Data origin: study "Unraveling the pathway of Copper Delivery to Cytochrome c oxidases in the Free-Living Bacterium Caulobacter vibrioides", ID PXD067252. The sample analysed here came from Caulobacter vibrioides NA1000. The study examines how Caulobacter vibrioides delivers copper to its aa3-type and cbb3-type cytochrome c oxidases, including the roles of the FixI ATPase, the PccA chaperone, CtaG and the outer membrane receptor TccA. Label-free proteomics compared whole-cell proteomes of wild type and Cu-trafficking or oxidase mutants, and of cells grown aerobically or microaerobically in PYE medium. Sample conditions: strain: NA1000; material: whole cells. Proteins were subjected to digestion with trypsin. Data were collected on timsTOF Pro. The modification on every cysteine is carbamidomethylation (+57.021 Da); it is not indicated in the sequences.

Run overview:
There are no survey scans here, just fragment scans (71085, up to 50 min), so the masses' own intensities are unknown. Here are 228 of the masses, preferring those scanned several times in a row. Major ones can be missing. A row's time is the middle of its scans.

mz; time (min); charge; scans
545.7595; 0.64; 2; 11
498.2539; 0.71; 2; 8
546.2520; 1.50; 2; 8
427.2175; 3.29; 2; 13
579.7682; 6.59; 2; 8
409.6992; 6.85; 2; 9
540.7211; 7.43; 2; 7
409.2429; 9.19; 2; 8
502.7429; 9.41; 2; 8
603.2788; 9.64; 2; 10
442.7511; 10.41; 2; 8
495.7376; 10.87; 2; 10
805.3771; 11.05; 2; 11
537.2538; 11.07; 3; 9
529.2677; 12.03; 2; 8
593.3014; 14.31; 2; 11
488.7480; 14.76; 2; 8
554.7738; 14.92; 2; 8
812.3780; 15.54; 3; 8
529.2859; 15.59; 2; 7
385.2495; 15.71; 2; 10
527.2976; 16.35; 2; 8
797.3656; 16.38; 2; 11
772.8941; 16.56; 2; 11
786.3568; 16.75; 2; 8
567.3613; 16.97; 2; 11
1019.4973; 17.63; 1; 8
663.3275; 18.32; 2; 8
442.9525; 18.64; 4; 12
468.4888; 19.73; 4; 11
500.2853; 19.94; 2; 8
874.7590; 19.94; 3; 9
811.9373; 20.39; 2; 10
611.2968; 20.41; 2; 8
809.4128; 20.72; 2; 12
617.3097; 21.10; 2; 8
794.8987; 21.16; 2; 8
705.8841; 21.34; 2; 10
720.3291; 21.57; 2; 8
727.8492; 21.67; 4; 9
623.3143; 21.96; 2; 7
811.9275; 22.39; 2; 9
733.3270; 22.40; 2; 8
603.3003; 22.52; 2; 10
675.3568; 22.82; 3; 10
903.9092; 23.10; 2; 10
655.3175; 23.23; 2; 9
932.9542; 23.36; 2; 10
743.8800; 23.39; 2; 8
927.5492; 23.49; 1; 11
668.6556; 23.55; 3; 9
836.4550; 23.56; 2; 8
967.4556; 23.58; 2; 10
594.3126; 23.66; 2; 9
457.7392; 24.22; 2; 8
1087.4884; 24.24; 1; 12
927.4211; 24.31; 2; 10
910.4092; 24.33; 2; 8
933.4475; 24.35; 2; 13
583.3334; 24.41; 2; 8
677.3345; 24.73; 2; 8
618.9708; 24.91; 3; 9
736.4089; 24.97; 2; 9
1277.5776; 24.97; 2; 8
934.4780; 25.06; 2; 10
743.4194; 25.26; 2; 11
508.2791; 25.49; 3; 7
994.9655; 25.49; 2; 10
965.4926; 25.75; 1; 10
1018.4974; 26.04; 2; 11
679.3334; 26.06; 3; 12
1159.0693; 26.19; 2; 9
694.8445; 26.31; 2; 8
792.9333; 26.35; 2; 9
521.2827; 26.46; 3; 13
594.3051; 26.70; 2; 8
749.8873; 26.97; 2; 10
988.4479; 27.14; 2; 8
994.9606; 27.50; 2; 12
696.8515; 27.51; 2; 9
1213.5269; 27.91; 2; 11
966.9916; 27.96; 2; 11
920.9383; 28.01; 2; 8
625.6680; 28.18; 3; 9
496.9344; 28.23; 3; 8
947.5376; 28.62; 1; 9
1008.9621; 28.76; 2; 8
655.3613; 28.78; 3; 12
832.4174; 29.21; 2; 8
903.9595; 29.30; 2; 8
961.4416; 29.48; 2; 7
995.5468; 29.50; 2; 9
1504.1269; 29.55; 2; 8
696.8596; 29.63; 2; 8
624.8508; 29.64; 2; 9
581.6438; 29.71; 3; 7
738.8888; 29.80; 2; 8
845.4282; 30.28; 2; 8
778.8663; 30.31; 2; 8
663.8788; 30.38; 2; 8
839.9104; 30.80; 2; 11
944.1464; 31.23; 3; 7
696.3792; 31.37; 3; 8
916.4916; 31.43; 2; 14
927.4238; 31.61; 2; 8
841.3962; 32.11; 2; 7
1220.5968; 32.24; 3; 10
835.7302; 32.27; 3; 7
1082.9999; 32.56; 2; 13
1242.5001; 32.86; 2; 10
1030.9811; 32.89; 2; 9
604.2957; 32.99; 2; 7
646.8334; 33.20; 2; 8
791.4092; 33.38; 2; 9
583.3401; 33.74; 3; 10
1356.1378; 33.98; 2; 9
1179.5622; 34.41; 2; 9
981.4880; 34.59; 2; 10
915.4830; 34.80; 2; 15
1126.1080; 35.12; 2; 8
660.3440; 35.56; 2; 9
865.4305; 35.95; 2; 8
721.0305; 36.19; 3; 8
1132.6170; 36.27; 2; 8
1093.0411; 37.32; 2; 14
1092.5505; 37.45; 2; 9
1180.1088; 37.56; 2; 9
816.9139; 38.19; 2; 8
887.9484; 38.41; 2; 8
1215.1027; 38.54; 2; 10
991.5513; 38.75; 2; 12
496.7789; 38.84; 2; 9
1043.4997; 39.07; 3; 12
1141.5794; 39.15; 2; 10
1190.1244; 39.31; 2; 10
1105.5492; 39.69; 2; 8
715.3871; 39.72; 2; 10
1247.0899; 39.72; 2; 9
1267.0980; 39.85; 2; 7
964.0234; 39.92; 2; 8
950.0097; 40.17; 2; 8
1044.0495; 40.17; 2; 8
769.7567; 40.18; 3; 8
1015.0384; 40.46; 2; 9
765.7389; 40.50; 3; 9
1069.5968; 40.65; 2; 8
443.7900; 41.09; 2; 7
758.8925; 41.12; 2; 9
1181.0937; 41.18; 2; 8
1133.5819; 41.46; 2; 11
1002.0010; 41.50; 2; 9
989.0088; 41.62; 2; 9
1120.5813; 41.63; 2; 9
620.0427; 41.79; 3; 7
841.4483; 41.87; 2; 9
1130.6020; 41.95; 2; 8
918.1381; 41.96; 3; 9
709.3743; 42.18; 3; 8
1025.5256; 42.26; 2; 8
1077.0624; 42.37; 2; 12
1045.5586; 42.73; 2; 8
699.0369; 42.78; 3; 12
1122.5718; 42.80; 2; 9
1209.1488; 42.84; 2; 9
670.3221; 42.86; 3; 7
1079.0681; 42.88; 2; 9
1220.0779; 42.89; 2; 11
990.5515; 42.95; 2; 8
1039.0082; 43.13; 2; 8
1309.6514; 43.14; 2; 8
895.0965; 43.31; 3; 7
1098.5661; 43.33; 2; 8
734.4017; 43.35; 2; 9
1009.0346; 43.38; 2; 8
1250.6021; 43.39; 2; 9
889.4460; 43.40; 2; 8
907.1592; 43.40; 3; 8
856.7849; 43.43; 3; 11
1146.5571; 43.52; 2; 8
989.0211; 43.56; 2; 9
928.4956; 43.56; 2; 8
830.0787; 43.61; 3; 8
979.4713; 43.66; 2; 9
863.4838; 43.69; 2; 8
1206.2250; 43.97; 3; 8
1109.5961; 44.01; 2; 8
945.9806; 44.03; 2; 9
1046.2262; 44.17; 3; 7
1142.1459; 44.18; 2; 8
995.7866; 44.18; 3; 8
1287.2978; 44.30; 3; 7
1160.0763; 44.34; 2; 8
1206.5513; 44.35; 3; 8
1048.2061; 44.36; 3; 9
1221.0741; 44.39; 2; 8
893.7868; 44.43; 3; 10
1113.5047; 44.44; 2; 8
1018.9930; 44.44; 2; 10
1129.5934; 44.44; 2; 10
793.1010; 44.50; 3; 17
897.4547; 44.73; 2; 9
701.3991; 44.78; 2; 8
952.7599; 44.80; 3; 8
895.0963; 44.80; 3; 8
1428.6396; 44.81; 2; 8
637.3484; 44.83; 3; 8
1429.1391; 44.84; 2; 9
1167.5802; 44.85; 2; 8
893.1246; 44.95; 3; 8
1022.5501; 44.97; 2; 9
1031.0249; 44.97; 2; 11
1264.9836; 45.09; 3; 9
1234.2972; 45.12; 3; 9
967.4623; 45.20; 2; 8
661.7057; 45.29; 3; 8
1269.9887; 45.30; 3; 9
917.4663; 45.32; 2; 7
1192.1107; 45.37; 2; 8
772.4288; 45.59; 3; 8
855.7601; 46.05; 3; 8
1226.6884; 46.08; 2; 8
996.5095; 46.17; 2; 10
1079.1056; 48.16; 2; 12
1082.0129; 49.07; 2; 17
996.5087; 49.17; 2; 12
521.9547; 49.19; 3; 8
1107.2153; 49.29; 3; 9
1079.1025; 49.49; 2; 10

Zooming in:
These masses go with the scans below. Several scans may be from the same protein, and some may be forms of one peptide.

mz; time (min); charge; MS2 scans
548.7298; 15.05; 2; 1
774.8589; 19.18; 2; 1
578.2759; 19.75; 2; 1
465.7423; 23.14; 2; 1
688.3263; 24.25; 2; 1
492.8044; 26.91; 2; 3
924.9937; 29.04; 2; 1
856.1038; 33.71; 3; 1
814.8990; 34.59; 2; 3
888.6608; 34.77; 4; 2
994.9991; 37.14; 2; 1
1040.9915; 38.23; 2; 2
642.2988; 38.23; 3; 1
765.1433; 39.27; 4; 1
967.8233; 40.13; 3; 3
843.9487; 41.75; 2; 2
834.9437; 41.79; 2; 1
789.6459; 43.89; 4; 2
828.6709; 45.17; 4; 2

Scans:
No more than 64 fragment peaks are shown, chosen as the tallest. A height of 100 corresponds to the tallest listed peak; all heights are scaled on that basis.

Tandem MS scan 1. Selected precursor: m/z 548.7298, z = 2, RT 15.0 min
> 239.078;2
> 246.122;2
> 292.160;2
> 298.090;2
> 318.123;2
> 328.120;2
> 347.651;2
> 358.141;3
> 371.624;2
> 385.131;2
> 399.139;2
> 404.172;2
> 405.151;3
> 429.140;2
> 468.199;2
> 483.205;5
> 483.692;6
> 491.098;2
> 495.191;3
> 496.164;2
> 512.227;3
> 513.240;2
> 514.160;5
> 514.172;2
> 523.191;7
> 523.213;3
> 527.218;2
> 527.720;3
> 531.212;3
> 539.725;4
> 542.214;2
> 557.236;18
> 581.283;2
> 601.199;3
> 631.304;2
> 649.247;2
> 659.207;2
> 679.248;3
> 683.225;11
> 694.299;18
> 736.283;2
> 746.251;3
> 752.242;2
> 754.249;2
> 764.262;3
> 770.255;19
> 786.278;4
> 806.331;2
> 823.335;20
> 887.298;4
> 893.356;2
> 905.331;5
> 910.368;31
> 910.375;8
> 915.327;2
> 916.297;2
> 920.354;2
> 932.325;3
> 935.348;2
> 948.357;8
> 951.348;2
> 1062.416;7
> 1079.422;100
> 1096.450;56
Peak annotations:
  1096.45 prec
  823.34 y6
  694.30 y5
  557.24 y4
  910.38 y7
  539.73 prec-H2O++
  932.33 b7-H2O
  246.12 a2
  347.65 y5++
Interpretation: WSEHCSYK
Reliability: 0.99

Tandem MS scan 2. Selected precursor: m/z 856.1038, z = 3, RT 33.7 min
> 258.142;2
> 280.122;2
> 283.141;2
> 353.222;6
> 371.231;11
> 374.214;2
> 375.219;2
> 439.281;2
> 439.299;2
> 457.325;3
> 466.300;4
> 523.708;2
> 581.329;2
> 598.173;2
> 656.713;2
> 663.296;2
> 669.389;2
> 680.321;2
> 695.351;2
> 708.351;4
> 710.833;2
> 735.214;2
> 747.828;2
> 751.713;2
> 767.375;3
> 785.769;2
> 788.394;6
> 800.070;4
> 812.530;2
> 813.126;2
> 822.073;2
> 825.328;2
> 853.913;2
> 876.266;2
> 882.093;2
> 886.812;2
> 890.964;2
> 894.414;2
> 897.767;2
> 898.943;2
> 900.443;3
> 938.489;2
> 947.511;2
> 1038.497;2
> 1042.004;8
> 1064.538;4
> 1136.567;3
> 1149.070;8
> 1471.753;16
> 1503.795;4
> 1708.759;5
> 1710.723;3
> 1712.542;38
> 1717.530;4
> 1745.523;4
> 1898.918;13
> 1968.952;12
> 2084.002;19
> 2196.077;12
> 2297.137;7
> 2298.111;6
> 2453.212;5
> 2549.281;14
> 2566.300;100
Peak annotations:
  2566.30 prec
  1968.95 y18
  2196.08 y20
  371.23 b4
  1042.00 y19++
  1149.07 y21++
  2297.14 y21
  353.22 b4-H2O
  788.39 y7
  2453.21 y23
  466.30 b5-H2O
  1064.54 y9
  581.33 b6-NH3
  898.94 y16++
  669.39 b7
  374.21 y3
Interpretation: IGVTLNATSQTHAHAYLLGEDQAR
Reliability: 0.90

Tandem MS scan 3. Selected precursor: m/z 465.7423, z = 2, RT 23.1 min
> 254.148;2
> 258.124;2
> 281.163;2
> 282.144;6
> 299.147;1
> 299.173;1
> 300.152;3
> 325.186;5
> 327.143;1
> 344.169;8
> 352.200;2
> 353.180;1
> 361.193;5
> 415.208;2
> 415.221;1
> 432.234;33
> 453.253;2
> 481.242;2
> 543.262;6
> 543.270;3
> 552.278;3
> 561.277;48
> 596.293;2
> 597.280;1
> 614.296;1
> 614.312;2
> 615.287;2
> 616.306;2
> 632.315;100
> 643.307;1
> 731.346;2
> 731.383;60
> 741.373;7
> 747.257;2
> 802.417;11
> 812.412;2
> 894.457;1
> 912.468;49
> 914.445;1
Peak annotations:
  632.32 y5
  731.38 y6
  561.28 y4
  432.23 y3
  802.42 y7
  344.17 y2-NH3
  282.14 b3-NH3
  361.19 y2
  543.27 y4-H2O
  552.28 b6-H2O
  481.24 b5-H2O
  615.29 y5-NH3
  281.16 b3-H2O
  352.20 b4-H2O
  258.12 internal AW
  415.21 y3-NH3
  299.17 b3
  353.18 b4-NH3
Interpretation: QAVAEAWR
Reliability: 0.99

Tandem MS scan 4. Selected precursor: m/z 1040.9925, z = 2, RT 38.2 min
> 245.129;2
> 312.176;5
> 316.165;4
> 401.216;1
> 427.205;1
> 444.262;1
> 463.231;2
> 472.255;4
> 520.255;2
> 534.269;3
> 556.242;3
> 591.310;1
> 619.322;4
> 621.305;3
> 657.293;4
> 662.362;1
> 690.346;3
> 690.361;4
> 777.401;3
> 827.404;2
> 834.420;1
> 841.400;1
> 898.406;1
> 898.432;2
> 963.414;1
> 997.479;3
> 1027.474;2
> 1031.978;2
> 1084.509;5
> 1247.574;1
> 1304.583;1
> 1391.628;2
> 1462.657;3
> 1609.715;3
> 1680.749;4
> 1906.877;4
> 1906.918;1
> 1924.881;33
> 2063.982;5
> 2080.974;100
Peak annotations:
  2080.97 prec
  1924.88 y18
  1084.51 y10
  312.18 y2
  472.26 b5
  657.29 y5
  619.32 b6
  1680.75 y16
  316.17 internal PFA
  1906.88 b19
  690.36 b7
  556.24 y4
  1609.72 y15
  777.40 b8
  621.31 internal PFAFAS
  1462.66 y14
  997.48 b10
  534.27 internal PFAFA
  827.40 y7
  898.43 y8
  1031.98 prec-H2O++
  1391.63 y13
  1027.47 y9
  463.23 internal PFAF
  245.13 internal PF
  427.21 y3
  444.26 a5
  834.42 b9
  401.22 b4
  1247.57 y11
  1304.58 y12
  662.36 a7
Interpretation: GVPFAFASGYGEAGLTEDHR
Reliability: 0.99

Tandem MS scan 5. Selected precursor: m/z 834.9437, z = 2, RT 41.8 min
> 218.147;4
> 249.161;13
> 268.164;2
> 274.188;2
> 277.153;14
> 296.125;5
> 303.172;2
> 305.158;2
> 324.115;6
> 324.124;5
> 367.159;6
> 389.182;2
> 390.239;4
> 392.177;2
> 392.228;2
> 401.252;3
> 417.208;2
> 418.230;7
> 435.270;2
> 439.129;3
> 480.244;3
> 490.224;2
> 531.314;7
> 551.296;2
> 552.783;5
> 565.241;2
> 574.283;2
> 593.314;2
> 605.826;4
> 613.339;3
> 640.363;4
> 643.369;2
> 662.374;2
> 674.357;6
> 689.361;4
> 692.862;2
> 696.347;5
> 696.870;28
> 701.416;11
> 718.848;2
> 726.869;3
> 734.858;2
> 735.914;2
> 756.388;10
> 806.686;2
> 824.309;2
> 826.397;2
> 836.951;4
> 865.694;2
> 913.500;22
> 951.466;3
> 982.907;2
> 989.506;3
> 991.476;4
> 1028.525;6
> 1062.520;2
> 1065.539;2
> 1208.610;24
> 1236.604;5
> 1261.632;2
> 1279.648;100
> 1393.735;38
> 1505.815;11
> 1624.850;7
Peak annotations:
  1279.65 y13
  696.87 y14++
  1208.61 y12
  913.50 y9
  277.15 b2
  249.16 a2
  701.42 y7
  1505.82 y15
  756.39 b7
  418.23 y4
  531.31 y5
  1028.53 y10
  367.16 internal AT(-18.01)PD
  296.13 internal T(-18.01)PD
  218.15 y2
  390.24 b3
  1261.63 y13-H2O
  268.16 internal IAT(-18.01)
Interpretation: YLIAT(-18.01)PDPDAVLEAAK
Reliability: 0.85

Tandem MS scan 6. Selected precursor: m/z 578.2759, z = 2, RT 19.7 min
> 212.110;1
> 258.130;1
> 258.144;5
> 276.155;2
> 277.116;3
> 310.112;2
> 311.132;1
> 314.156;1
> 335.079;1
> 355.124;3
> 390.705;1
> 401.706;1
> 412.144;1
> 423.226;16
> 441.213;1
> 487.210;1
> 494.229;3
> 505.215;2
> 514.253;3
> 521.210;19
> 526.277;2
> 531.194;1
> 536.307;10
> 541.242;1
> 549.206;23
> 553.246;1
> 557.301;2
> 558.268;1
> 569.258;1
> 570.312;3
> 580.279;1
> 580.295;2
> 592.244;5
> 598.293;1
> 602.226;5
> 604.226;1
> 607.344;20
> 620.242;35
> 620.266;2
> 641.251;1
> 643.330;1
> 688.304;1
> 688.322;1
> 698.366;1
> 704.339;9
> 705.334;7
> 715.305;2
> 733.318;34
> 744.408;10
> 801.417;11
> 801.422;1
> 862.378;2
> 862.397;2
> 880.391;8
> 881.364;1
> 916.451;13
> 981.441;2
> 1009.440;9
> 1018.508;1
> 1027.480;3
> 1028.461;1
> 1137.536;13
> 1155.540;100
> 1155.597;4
Peak annotations:
  1155.54 prec
  620.24 b6
  733.32 b7
  549.21 b5
  607.34 y5
  521.21 a5
  423.23 y3
  916.45 y8
  536.31 y4
  744.41 y6
  1009.44 b9
  880.39 b8
  705.33 a7
  592.24 a6
  258.14 y2-H2O
  602.23 b6-H2O
  1027.48 y9-NH3
  355.12 b3
  514.25 y9-NH3++
  277.12 internal FE
  715.31 b7-H2O
  276.16 y2
  981.44 a9
  505.22 b9++
  862.38 b8-H2O
  310.11 internal DGH
  801.42 y7
  412.14 b4
  531.19 b5-H2O
Interpretation: (-18.01)-EQDGHAIFEK
Reliability: 0.75

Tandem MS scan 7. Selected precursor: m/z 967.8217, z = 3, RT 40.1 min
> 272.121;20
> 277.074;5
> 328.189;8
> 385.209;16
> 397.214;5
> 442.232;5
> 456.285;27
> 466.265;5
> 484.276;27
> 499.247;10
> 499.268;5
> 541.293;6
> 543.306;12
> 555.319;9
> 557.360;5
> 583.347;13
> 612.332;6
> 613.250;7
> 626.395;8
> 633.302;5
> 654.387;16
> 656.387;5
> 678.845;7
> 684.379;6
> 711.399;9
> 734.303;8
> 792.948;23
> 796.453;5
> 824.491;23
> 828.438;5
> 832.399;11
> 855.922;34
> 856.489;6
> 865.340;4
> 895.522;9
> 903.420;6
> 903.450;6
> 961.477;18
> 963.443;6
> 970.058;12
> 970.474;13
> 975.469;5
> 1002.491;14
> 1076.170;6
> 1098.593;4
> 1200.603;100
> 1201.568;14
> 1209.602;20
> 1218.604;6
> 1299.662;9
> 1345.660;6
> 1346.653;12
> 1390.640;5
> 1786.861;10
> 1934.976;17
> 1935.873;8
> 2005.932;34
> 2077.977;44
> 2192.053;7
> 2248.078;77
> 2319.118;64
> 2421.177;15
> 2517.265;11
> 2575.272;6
Peak annotations:
  1200.60 y11
  2248.08 y22
  2319.12 y23
  2077.98 y20
  456.29 a5
  484.28 b5
  824.49 b9
  1209.60 y24++
  385.21 b4
  654.39 b7
  1002.49 y9
  583.35 b6
  2517.27 y25
  832.40 y7
  1786.86 y17
  711.40 b8
  895.52 b10
  1299.66 y12
  328.19 b3
  678.85 y13++
  903.42 y8
  975.47 y18++
  466.27 b5-H2O
Interpretation: LVDGVVAGIAGYGNCVGVPTVAGETNFHK
Reliability: 0.99

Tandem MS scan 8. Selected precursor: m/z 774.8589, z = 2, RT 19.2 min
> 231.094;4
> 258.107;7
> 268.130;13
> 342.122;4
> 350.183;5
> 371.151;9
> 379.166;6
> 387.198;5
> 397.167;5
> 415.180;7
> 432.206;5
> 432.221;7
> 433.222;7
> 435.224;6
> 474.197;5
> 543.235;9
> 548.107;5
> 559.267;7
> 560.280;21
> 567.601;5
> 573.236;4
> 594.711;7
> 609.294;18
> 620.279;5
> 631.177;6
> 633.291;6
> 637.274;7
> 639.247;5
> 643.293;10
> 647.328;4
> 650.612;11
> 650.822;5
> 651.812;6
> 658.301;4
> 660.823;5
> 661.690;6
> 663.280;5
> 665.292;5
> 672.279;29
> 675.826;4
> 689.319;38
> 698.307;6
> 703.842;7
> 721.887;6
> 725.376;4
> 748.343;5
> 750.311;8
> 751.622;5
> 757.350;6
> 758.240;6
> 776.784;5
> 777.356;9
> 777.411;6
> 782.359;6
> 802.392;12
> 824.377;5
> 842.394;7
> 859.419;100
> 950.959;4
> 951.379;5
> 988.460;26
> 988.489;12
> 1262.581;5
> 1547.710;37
Peak annotations: -
Interpretation: not identified

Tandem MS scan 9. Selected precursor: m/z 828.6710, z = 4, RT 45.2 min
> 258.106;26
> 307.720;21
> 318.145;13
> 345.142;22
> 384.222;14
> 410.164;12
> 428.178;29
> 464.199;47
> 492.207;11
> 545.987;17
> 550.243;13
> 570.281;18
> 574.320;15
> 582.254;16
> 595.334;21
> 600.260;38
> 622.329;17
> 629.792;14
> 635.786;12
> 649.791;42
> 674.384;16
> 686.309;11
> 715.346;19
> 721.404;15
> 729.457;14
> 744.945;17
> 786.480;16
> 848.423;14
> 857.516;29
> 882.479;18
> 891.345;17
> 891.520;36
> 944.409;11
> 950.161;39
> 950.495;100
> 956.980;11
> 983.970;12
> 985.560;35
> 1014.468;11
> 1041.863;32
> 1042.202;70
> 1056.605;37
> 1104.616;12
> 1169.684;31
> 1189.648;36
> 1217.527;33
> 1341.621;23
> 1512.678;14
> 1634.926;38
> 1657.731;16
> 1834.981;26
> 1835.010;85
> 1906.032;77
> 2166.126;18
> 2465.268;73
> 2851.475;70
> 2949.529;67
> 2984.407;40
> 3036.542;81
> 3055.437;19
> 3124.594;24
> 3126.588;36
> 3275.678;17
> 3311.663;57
Peak annotations:
  950.50 y26+++ isotope
  1835.01 y16
  3036.54 y28
  1906.03 y17
  2465.27 y22
  1042.20 y29+++ isotope
  2949.53 y27
  3311.66 prec
  464.20 b5
  950.16 y26+++
  1634.93 y14
  1189.65 y10
  1041.86 y29+++
  258.11 b3-H2O
  345.14 b4-H2O
  595.33 y10++
  307.72 y5++
  882.48 y15++
  2166.13 y19
  729.46 y6
  629.79 b13-NH3++
  384.22 internal PSAK
Interpretation: STSSTPSAKPMAEMAAEFGLKPAEYDVVLKR
Reliability: 0.90

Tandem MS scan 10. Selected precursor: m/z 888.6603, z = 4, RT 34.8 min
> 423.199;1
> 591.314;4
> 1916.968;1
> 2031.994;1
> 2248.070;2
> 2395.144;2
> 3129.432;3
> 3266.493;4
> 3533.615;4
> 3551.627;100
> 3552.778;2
Peak annotations:
  3551.63 prec
  3266.49 y30
  591.31 y5
  3129.43 y29
  2248.07 y20
  2395.14 y21
  2031.99 y18
  423.20 b4
  1916.97 y17
Interpretation: DGIHGATMSSAEFSEDSEEKRPTVQVGDPFAEK
Reliability: 0.60

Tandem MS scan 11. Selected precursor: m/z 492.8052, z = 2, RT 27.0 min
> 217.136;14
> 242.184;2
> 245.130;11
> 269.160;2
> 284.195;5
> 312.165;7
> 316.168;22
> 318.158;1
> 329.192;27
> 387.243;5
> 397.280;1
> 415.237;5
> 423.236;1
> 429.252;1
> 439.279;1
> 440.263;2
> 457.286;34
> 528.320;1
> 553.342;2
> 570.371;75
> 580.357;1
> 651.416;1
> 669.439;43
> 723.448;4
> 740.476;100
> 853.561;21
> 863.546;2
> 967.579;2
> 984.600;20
Peak annotations:
  740.48 y7
  570.37 y5
  669.44 y6
  457.29 y4
  329.19 y3
  316.17 b3
  853.56 y8
  984.60 prec
  217.14 a2
  245.13 b2
  312.17 y3-NH3
  415.24 b4
  387.24 a4
  284.20 internal LAV
  723.45 y7-NH3
  242.18 internal LK
  440.26 y4-NH3
  553.34 y5-NH3
  439.28 y4-H2O
  397.28 internal LAVL
  528.32 b5
Interpretation: MLAVLKPGR
Reliability: 0.99

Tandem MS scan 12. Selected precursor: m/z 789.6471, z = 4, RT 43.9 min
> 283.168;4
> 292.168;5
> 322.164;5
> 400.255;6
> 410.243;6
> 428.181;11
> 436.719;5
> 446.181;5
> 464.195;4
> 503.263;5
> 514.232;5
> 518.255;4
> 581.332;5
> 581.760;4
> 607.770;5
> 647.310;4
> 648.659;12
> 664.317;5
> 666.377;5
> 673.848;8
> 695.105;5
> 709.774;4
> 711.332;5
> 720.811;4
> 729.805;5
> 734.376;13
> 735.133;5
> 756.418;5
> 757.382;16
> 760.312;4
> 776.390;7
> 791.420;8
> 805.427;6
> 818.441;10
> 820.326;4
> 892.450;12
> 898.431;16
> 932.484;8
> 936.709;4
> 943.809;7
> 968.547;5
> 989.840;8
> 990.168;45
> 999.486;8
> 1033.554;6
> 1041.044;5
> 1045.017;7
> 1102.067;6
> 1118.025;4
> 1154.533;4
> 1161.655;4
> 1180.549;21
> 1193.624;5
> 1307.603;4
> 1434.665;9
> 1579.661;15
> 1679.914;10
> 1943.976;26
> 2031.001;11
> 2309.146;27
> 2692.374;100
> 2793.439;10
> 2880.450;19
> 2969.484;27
Relative to scan 9, the neutral mass is about 156.10 Da lighter. Recurring here: scan 9's b5. Moved by the same mass, divided by the ion's charge: that scan's y10 to 1033.55 (y9 here), y22 to 2309.15 (y21 here), y27 to 2793.44 (y26 here), y28 to 2880.45 (y27 here), y29+++ to 989.84 (y28+++ here).
Peak annotations:
  2692.37 y25
  2309.15 y21
  2880.45 y27
  2793.44 y26
  932.48 y17-NH3++
  989.84 y28+++
  1033.55 y9
  581.33 y10++
  666.38 y12++
  1041.04 y19++
  446.18 b5-H2O
  464.20 b5
  1161.66 y10
Interpretation: STSSTPSAKPMAEMAAEFGLKPAEYDVVLK
Reliability: 0.90

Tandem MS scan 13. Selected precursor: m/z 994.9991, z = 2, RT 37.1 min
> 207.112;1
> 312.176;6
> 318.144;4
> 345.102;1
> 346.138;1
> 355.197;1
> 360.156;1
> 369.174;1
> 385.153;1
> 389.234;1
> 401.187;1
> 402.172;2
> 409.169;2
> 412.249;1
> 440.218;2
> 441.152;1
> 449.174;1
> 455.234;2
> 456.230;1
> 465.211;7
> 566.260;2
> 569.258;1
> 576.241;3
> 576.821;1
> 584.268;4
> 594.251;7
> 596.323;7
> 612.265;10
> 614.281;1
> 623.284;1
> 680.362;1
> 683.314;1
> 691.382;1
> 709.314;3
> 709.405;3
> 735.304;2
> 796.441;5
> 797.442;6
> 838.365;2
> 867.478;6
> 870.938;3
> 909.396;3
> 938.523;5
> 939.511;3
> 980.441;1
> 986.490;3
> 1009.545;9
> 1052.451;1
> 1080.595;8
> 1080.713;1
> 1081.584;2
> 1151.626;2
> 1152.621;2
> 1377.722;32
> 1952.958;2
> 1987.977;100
Peak annotations:
  1377.72 y14
  612.27 b5
  1009.55 y10
  1080.60 y11
  596.32 y5
  465.21 b4-H2O
  594.25 b5-H2O
  867.48 y8
  312.18 y2
  938.52 y9
  796.44 y7
  584.27 a5
  318.14 b3-H2O
  709.41 y6
  709.31 b6
  870.94 y17++
  986.49 prec-NH3++
  909.40 b8
  1151.63 y12
  1152.62 y12 isotope
  838.37 b7
  680.36 y14-H2O++
  980.44 b9
  369.17 internal PEAA
Interpretation: FTSFEPEAAAAASLGQVHR
Reliability: 0.99

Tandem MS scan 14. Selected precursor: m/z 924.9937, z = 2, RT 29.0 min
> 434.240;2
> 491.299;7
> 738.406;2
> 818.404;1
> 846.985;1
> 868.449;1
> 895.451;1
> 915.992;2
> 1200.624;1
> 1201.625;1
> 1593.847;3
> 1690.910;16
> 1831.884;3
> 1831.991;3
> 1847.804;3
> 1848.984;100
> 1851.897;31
Peak annotations:
  1848.98 prec
  1690.91 y16
  1593.85 y15
  434.24 y3
  915.99 prec-H2O++
  1201.63 y11 isotope
  1200.62 y11
Interpretation: ASPPPAKPASAPTEITWK
Reliability: 0.60

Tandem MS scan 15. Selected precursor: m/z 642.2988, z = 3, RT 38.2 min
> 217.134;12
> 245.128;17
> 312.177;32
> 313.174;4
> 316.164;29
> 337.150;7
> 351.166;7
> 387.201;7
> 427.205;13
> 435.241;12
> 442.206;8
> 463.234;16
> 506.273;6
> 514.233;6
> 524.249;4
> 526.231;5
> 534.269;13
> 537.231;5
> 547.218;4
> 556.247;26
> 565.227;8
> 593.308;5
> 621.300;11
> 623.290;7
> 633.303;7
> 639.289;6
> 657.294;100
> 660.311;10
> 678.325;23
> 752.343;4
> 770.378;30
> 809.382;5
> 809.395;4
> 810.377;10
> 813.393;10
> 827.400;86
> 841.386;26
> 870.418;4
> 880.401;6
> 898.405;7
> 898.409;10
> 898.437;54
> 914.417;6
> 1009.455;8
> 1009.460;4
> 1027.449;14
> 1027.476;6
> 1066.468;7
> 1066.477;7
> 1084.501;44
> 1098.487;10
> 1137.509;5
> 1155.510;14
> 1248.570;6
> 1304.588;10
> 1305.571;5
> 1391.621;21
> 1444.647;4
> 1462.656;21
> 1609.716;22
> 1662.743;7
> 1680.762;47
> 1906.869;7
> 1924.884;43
Compared with scan 4, this peptide measures about 156.10 Da lighter. The peaks in common include scan 4's y8, y9, y10, y12, y13, y14, y15 and y16. Moved by the same mass: scan 4's b4 to 245.13 (b2 here), b5 to 316.16 (b3 here), b6 to 463.23 (b4 here), b7 to 534.27 (b5 here), b8 to 621.30 (b6 here).
Peak annotations:
  657.29 y5
  827.40 y7
  898.44 y8
  1680.76 y16
  1084.50 y10
  1924.88 prec
  312.18 y2
  770.38 y6
  316.16 b3
  556.25 y4
  841.39 b8
  678.33 b7
  1609.72 y15
  1462.66 y14
  1391.62 y13
  245.13 b2
  463.23 b4
  1027.45 b10
  1155.51 b12
  427.21 y3
  534.27 b5
  217.13 a2
  435.24 a4
  621.30 b6
  660.31 b7-H2O
  1098.49 b11
  1304.59 y12
  810.38 y7-NH3
  898.41 b9
  813.39 a8
  1662.74 y16-H2O
  1027.48 y9
  880.40 b9-H2O
  506.27 a5
  914.42 y17++
  639.29 y5-H2O
  1137.51 b12-H2O
  593.31 a6
  870.42 a9
  809.40 y7-H2O
  1444.65 y14-H2O
  1009.46 y9-H2O
Interpretation: PFAFASGYGEAGLTEDHR
Reliability: 0.99

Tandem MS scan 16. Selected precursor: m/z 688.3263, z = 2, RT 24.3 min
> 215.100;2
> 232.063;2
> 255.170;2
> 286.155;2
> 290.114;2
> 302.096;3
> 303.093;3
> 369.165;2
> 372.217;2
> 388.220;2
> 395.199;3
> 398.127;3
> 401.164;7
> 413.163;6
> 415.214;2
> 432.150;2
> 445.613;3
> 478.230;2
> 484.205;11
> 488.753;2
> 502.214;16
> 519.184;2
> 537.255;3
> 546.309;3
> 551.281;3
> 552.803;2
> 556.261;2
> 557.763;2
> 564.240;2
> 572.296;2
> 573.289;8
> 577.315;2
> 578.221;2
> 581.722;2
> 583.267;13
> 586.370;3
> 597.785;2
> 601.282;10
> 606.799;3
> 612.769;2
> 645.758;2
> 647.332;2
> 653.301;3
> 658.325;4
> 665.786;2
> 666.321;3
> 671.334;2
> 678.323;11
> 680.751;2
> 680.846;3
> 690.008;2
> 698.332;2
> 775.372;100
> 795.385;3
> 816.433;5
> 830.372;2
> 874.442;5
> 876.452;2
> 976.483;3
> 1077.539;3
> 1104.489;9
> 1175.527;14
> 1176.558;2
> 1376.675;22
Peak annotations:
  775.37 y7
  502.21 b5
  1175.53 y11
  583.27 b6-H2O
  678.32 y6
  484.21 b5-H2O
  601.28 b6
  1104.49 y10
  573.29 a6
  401.16 internal VADD
  874.44 y8
  302.10 internal ADD
  395.20 y3
  795.39 b8
  564.24 y5-NH3
  215.10 internal DV
  698.33 b7
Interpretation: TVADDVPPGEYGR
Reliability: 0.99

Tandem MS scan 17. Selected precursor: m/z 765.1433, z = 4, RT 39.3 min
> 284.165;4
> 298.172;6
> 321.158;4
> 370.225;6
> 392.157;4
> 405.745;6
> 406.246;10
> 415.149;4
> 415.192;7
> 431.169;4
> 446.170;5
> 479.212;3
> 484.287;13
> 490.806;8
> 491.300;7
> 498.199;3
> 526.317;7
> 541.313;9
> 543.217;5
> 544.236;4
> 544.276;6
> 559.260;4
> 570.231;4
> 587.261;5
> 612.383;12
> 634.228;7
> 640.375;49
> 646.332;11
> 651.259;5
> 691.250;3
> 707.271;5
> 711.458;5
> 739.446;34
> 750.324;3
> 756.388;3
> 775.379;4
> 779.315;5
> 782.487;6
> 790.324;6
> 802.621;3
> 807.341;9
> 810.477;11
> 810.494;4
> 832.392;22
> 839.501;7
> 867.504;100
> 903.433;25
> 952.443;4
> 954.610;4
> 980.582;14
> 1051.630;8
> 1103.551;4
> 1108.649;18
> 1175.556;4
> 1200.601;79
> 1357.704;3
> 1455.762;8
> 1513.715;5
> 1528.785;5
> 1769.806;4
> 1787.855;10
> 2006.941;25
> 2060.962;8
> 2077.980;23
Against scan 7, the neutral mass is about 156.10 Da heavier. Shared peaks include that scan's y7, y8, y11 and y20. Shifted by that mass: scan 7's b3 to 484.29 (b4 here), b4 to 541.31 (b5 here), b5 to 640.38 (b6 here), b6 to 739.45 (b7 here), b7 to 810.48 (b8 here).
Peak annotations:
  867.50 b9
  1200.60 y11
  640.38 b6
  739.45 b7
  2006.94 y19
  903.43 y8
  2077.98 y20
  832.39 y7
  1108.65 b12
  980.58 b10
  484.29 b4
  612.38 a6
  646.33 y5
  810.48 b8
  541.31 b5
  1051.63 b11
  1455.76 y14
  2060.96 y20-NH3
  490.81 b10++
  526.32 b11++
  370.23 b7++
  405.75 b8++
  782.49 a8
  1103.55 y10
  1769.81 y17-NH3
  392.16 internal GYGN
  775.38 y6
  431.17 internal GNCV
Interpretation: RLVDGVVAGIAGYGNCVGVPTVAGETNFHK
Reliability: 0.99

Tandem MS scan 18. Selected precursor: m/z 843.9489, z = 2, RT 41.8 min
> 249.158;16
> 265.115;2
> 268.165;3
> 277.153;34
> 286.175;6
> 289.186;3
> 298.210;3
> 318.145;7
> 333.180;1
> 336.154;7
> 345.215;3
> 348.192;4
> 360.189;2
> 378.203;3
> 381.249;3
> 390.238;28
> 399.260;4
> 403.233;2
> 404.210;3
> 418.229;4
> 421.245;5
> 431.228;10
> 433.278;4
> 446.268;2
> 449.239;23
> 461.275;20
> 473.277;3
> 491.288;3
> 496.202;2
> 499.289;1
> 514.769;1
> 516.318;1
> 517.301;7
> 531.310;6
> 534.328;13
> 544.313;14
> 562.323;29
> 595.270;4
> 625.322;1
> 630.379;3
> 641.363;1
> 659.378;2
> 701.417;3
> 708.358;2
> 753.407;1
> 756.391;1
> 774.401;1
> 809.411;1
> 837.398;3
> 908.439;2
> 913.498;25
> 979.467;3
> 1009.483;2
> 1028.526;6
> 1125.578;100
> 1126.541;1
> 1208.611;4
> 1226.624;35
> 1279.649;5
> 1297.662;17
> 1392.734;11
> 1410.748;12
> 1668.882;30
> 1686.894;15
Against scan 5, the neutral mass is about 18.01 Da heavier. Shared peaks include that scan's b2, b3, y4, y5, y7, y9 and y10. Moved by the same mass: scan 5's b7 to 774.40, y12 to 1226.62, y13 to 1297.66.
Peak annotations:
  1125.58 y11
  1226.62 y12
  277.15 b2
  562.32 b5
  390.24 b3
  913.50 y9
  461.28 b4
  1297.66 y13
  249.16 a2
  1686.89 prec
  544.31 b5-H2O
  534.33 a5
  1410.75 y14
  1392.73 y14-H2O
  286.18 internal IAT
  531.31 y5
  1028.53 y10
  1279.65 y13-H2O
  433.28 a4
  418.23 y4
  595.27 internal PDPDAV
  1208.61 y12-H2O
  399.26 internal LIAT
  701.42 y7
  298.21 internal LIA
  630.38 y6
  268.17 internal IAT-H2O
  289.19 y3
  659.38 b6
  496.20 internal PDPDA
  753.41 y15-H2O++
  641.36 b6-H2O
  774.40 b7
  625.32 internal PDAVLE
  514.77 y10++
  756.39 b7-H2O
Interpretation: YLIATPDPDAVLEAAK
Reliability: 0.99

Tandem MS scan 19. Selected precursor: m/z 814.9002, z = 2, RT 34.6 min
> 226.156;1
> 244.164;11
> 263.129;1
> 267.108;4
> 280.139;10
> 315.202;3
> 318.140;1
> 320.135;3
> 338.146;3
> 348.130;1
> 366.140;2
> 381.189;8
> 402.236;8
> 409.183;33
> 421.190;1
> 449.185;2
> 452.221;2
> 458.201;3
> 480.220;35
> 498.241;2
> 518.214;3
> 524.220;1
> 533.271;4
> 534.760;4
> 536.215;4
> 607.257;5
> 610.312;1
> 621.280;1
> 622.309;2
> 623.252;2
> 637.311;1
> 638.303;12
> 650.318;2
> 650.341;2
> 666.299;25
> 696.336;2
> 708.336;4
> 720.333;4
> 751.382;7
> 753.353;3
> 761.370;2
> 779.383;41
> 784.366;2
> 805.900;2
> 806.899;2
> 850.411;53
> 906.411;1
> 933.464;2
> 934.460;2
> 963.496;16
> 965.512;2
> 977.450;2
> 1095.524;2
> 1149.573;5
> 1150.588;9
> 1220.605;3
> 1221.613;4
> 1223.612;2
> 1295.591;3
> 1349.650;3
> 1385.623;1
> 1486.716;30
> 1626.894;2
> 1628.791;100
Peak annotations:
  1628.79 prec
  850.41 y8
  779.38 b7
  480.22 b5
  409.18 b4
  1486.72 y13
  666.30 b6
  963.50 y9
  638.30 a6
  244.16 y2
  280.14 b3
  381.19 b7-H2O++
  402.24 y4
  751.38 a7
  1149.57 y10
  607.26 internal PGYMSA
  536.22 internal PGYMS
  267.11 internal HE
  1221.61 y11 isotope
  533.27 y5
  753.35 y7
  338.15 internal AHE
  1349.65 y12
  1220.61 y11
  315.20 y3
  320.14 internal AHE-H2O
  761.37 b7-H2O
  934.46 b9 isotope
  449.19 internal PGYM
  933.46 b9
  805.90 prec-H2O++
  696.34 y6
  452.22 a5
  1385.62 b13
  226.16 y2-H2O
Interpretation: AAHEAWLPGYMSAPK
Reliability: 0.99

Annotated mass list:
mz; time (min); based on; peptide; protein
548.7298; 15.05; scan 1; WSEHCSYK; purL
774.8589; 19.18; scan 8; unassigned; -
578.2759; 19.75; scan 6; (-18.01)-EQDGHAIFEK (uncertain); purL, if the peptide is right
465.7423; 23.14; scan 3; QAVAEAWR; purL
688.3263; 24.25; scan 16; TVADDVPPGEYGR; 2-polyprenylphenol 6-hydroxylase accessory protein ubiB (A0A0H3CD82)
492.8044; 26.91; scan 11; MLAVLKPGR; purL
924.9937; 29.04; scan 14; ASPPPAKPASAPTEITWK (uncertain); CC_0911, if the peptide is right
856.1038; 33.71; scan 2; IGVTLNATSQTHAHAYLLGEDQAR; purL
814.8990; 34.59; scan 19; AAHEAWLPGYMSAPK; purL
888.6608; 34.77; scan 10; DGIHGATMSSAEFSEDSEEKRPTVQVGDPFAEK (uncertain); purL, if the peptide is right
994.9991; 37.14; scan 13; FTSFEPEAAAAASLGQVHR; 2-polyprenylphenol 6-hydroxylase accessory protein ubiB (A0A0H3CD82)
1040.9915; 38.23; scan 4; GVPFAFASGYGEAGLTEDHR; mrrA
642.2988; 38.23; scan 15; PFAFASGYGEAGLTEDHR; mrrA
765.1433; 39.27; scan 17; RLVDGVVAGIAGYGNCVGVPTVAGETNFHK; purL
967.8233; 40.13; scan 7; LVDGVVAGIAGYGNCVGVPTVAGETNFHK; purL
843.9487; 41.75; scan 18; YLIATPDPDAVLEAAK; purL
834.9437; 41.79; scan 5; YLIAT(-18.01)PDPDAVLEAAK; purL
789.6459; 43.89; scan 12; STSSTPSAKPMAEMAAEFGLKPAEYDVVLK; purL
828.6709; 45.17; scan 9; STSSTPSAKPMAEMAAEFGLKPAEYDVVLKR; purL

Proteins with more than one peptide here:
- Scans 1, 2, 3, 5, 7, 9, 11, 12, 17, 18 and 19: 10 peptides of Phosphoribosylformylglycinamidine synthase subunit PurL (purL, Q9A5F0). These scans cover residues 2-32, 49-56, 147-176, 320-328, 477-484, 653-692 and 724-738 of its 739 residues. Scans 6 and 10 may belong here too.
- Scans 4 and 15: 2 peptides of Single domain receiver protein MrrA (mrrA, A0A0H3CCE3). These scans cover residues 77-96 of its 122 residues.
- Scans 13 and 16: 2 peptides of 2-polyprenylphenol 6-hydroxylase accessory protein ubiB (CCNA_03421, A0A0H3CD82). These scans cover residues 117-135 and 365-377 of its 451 residues.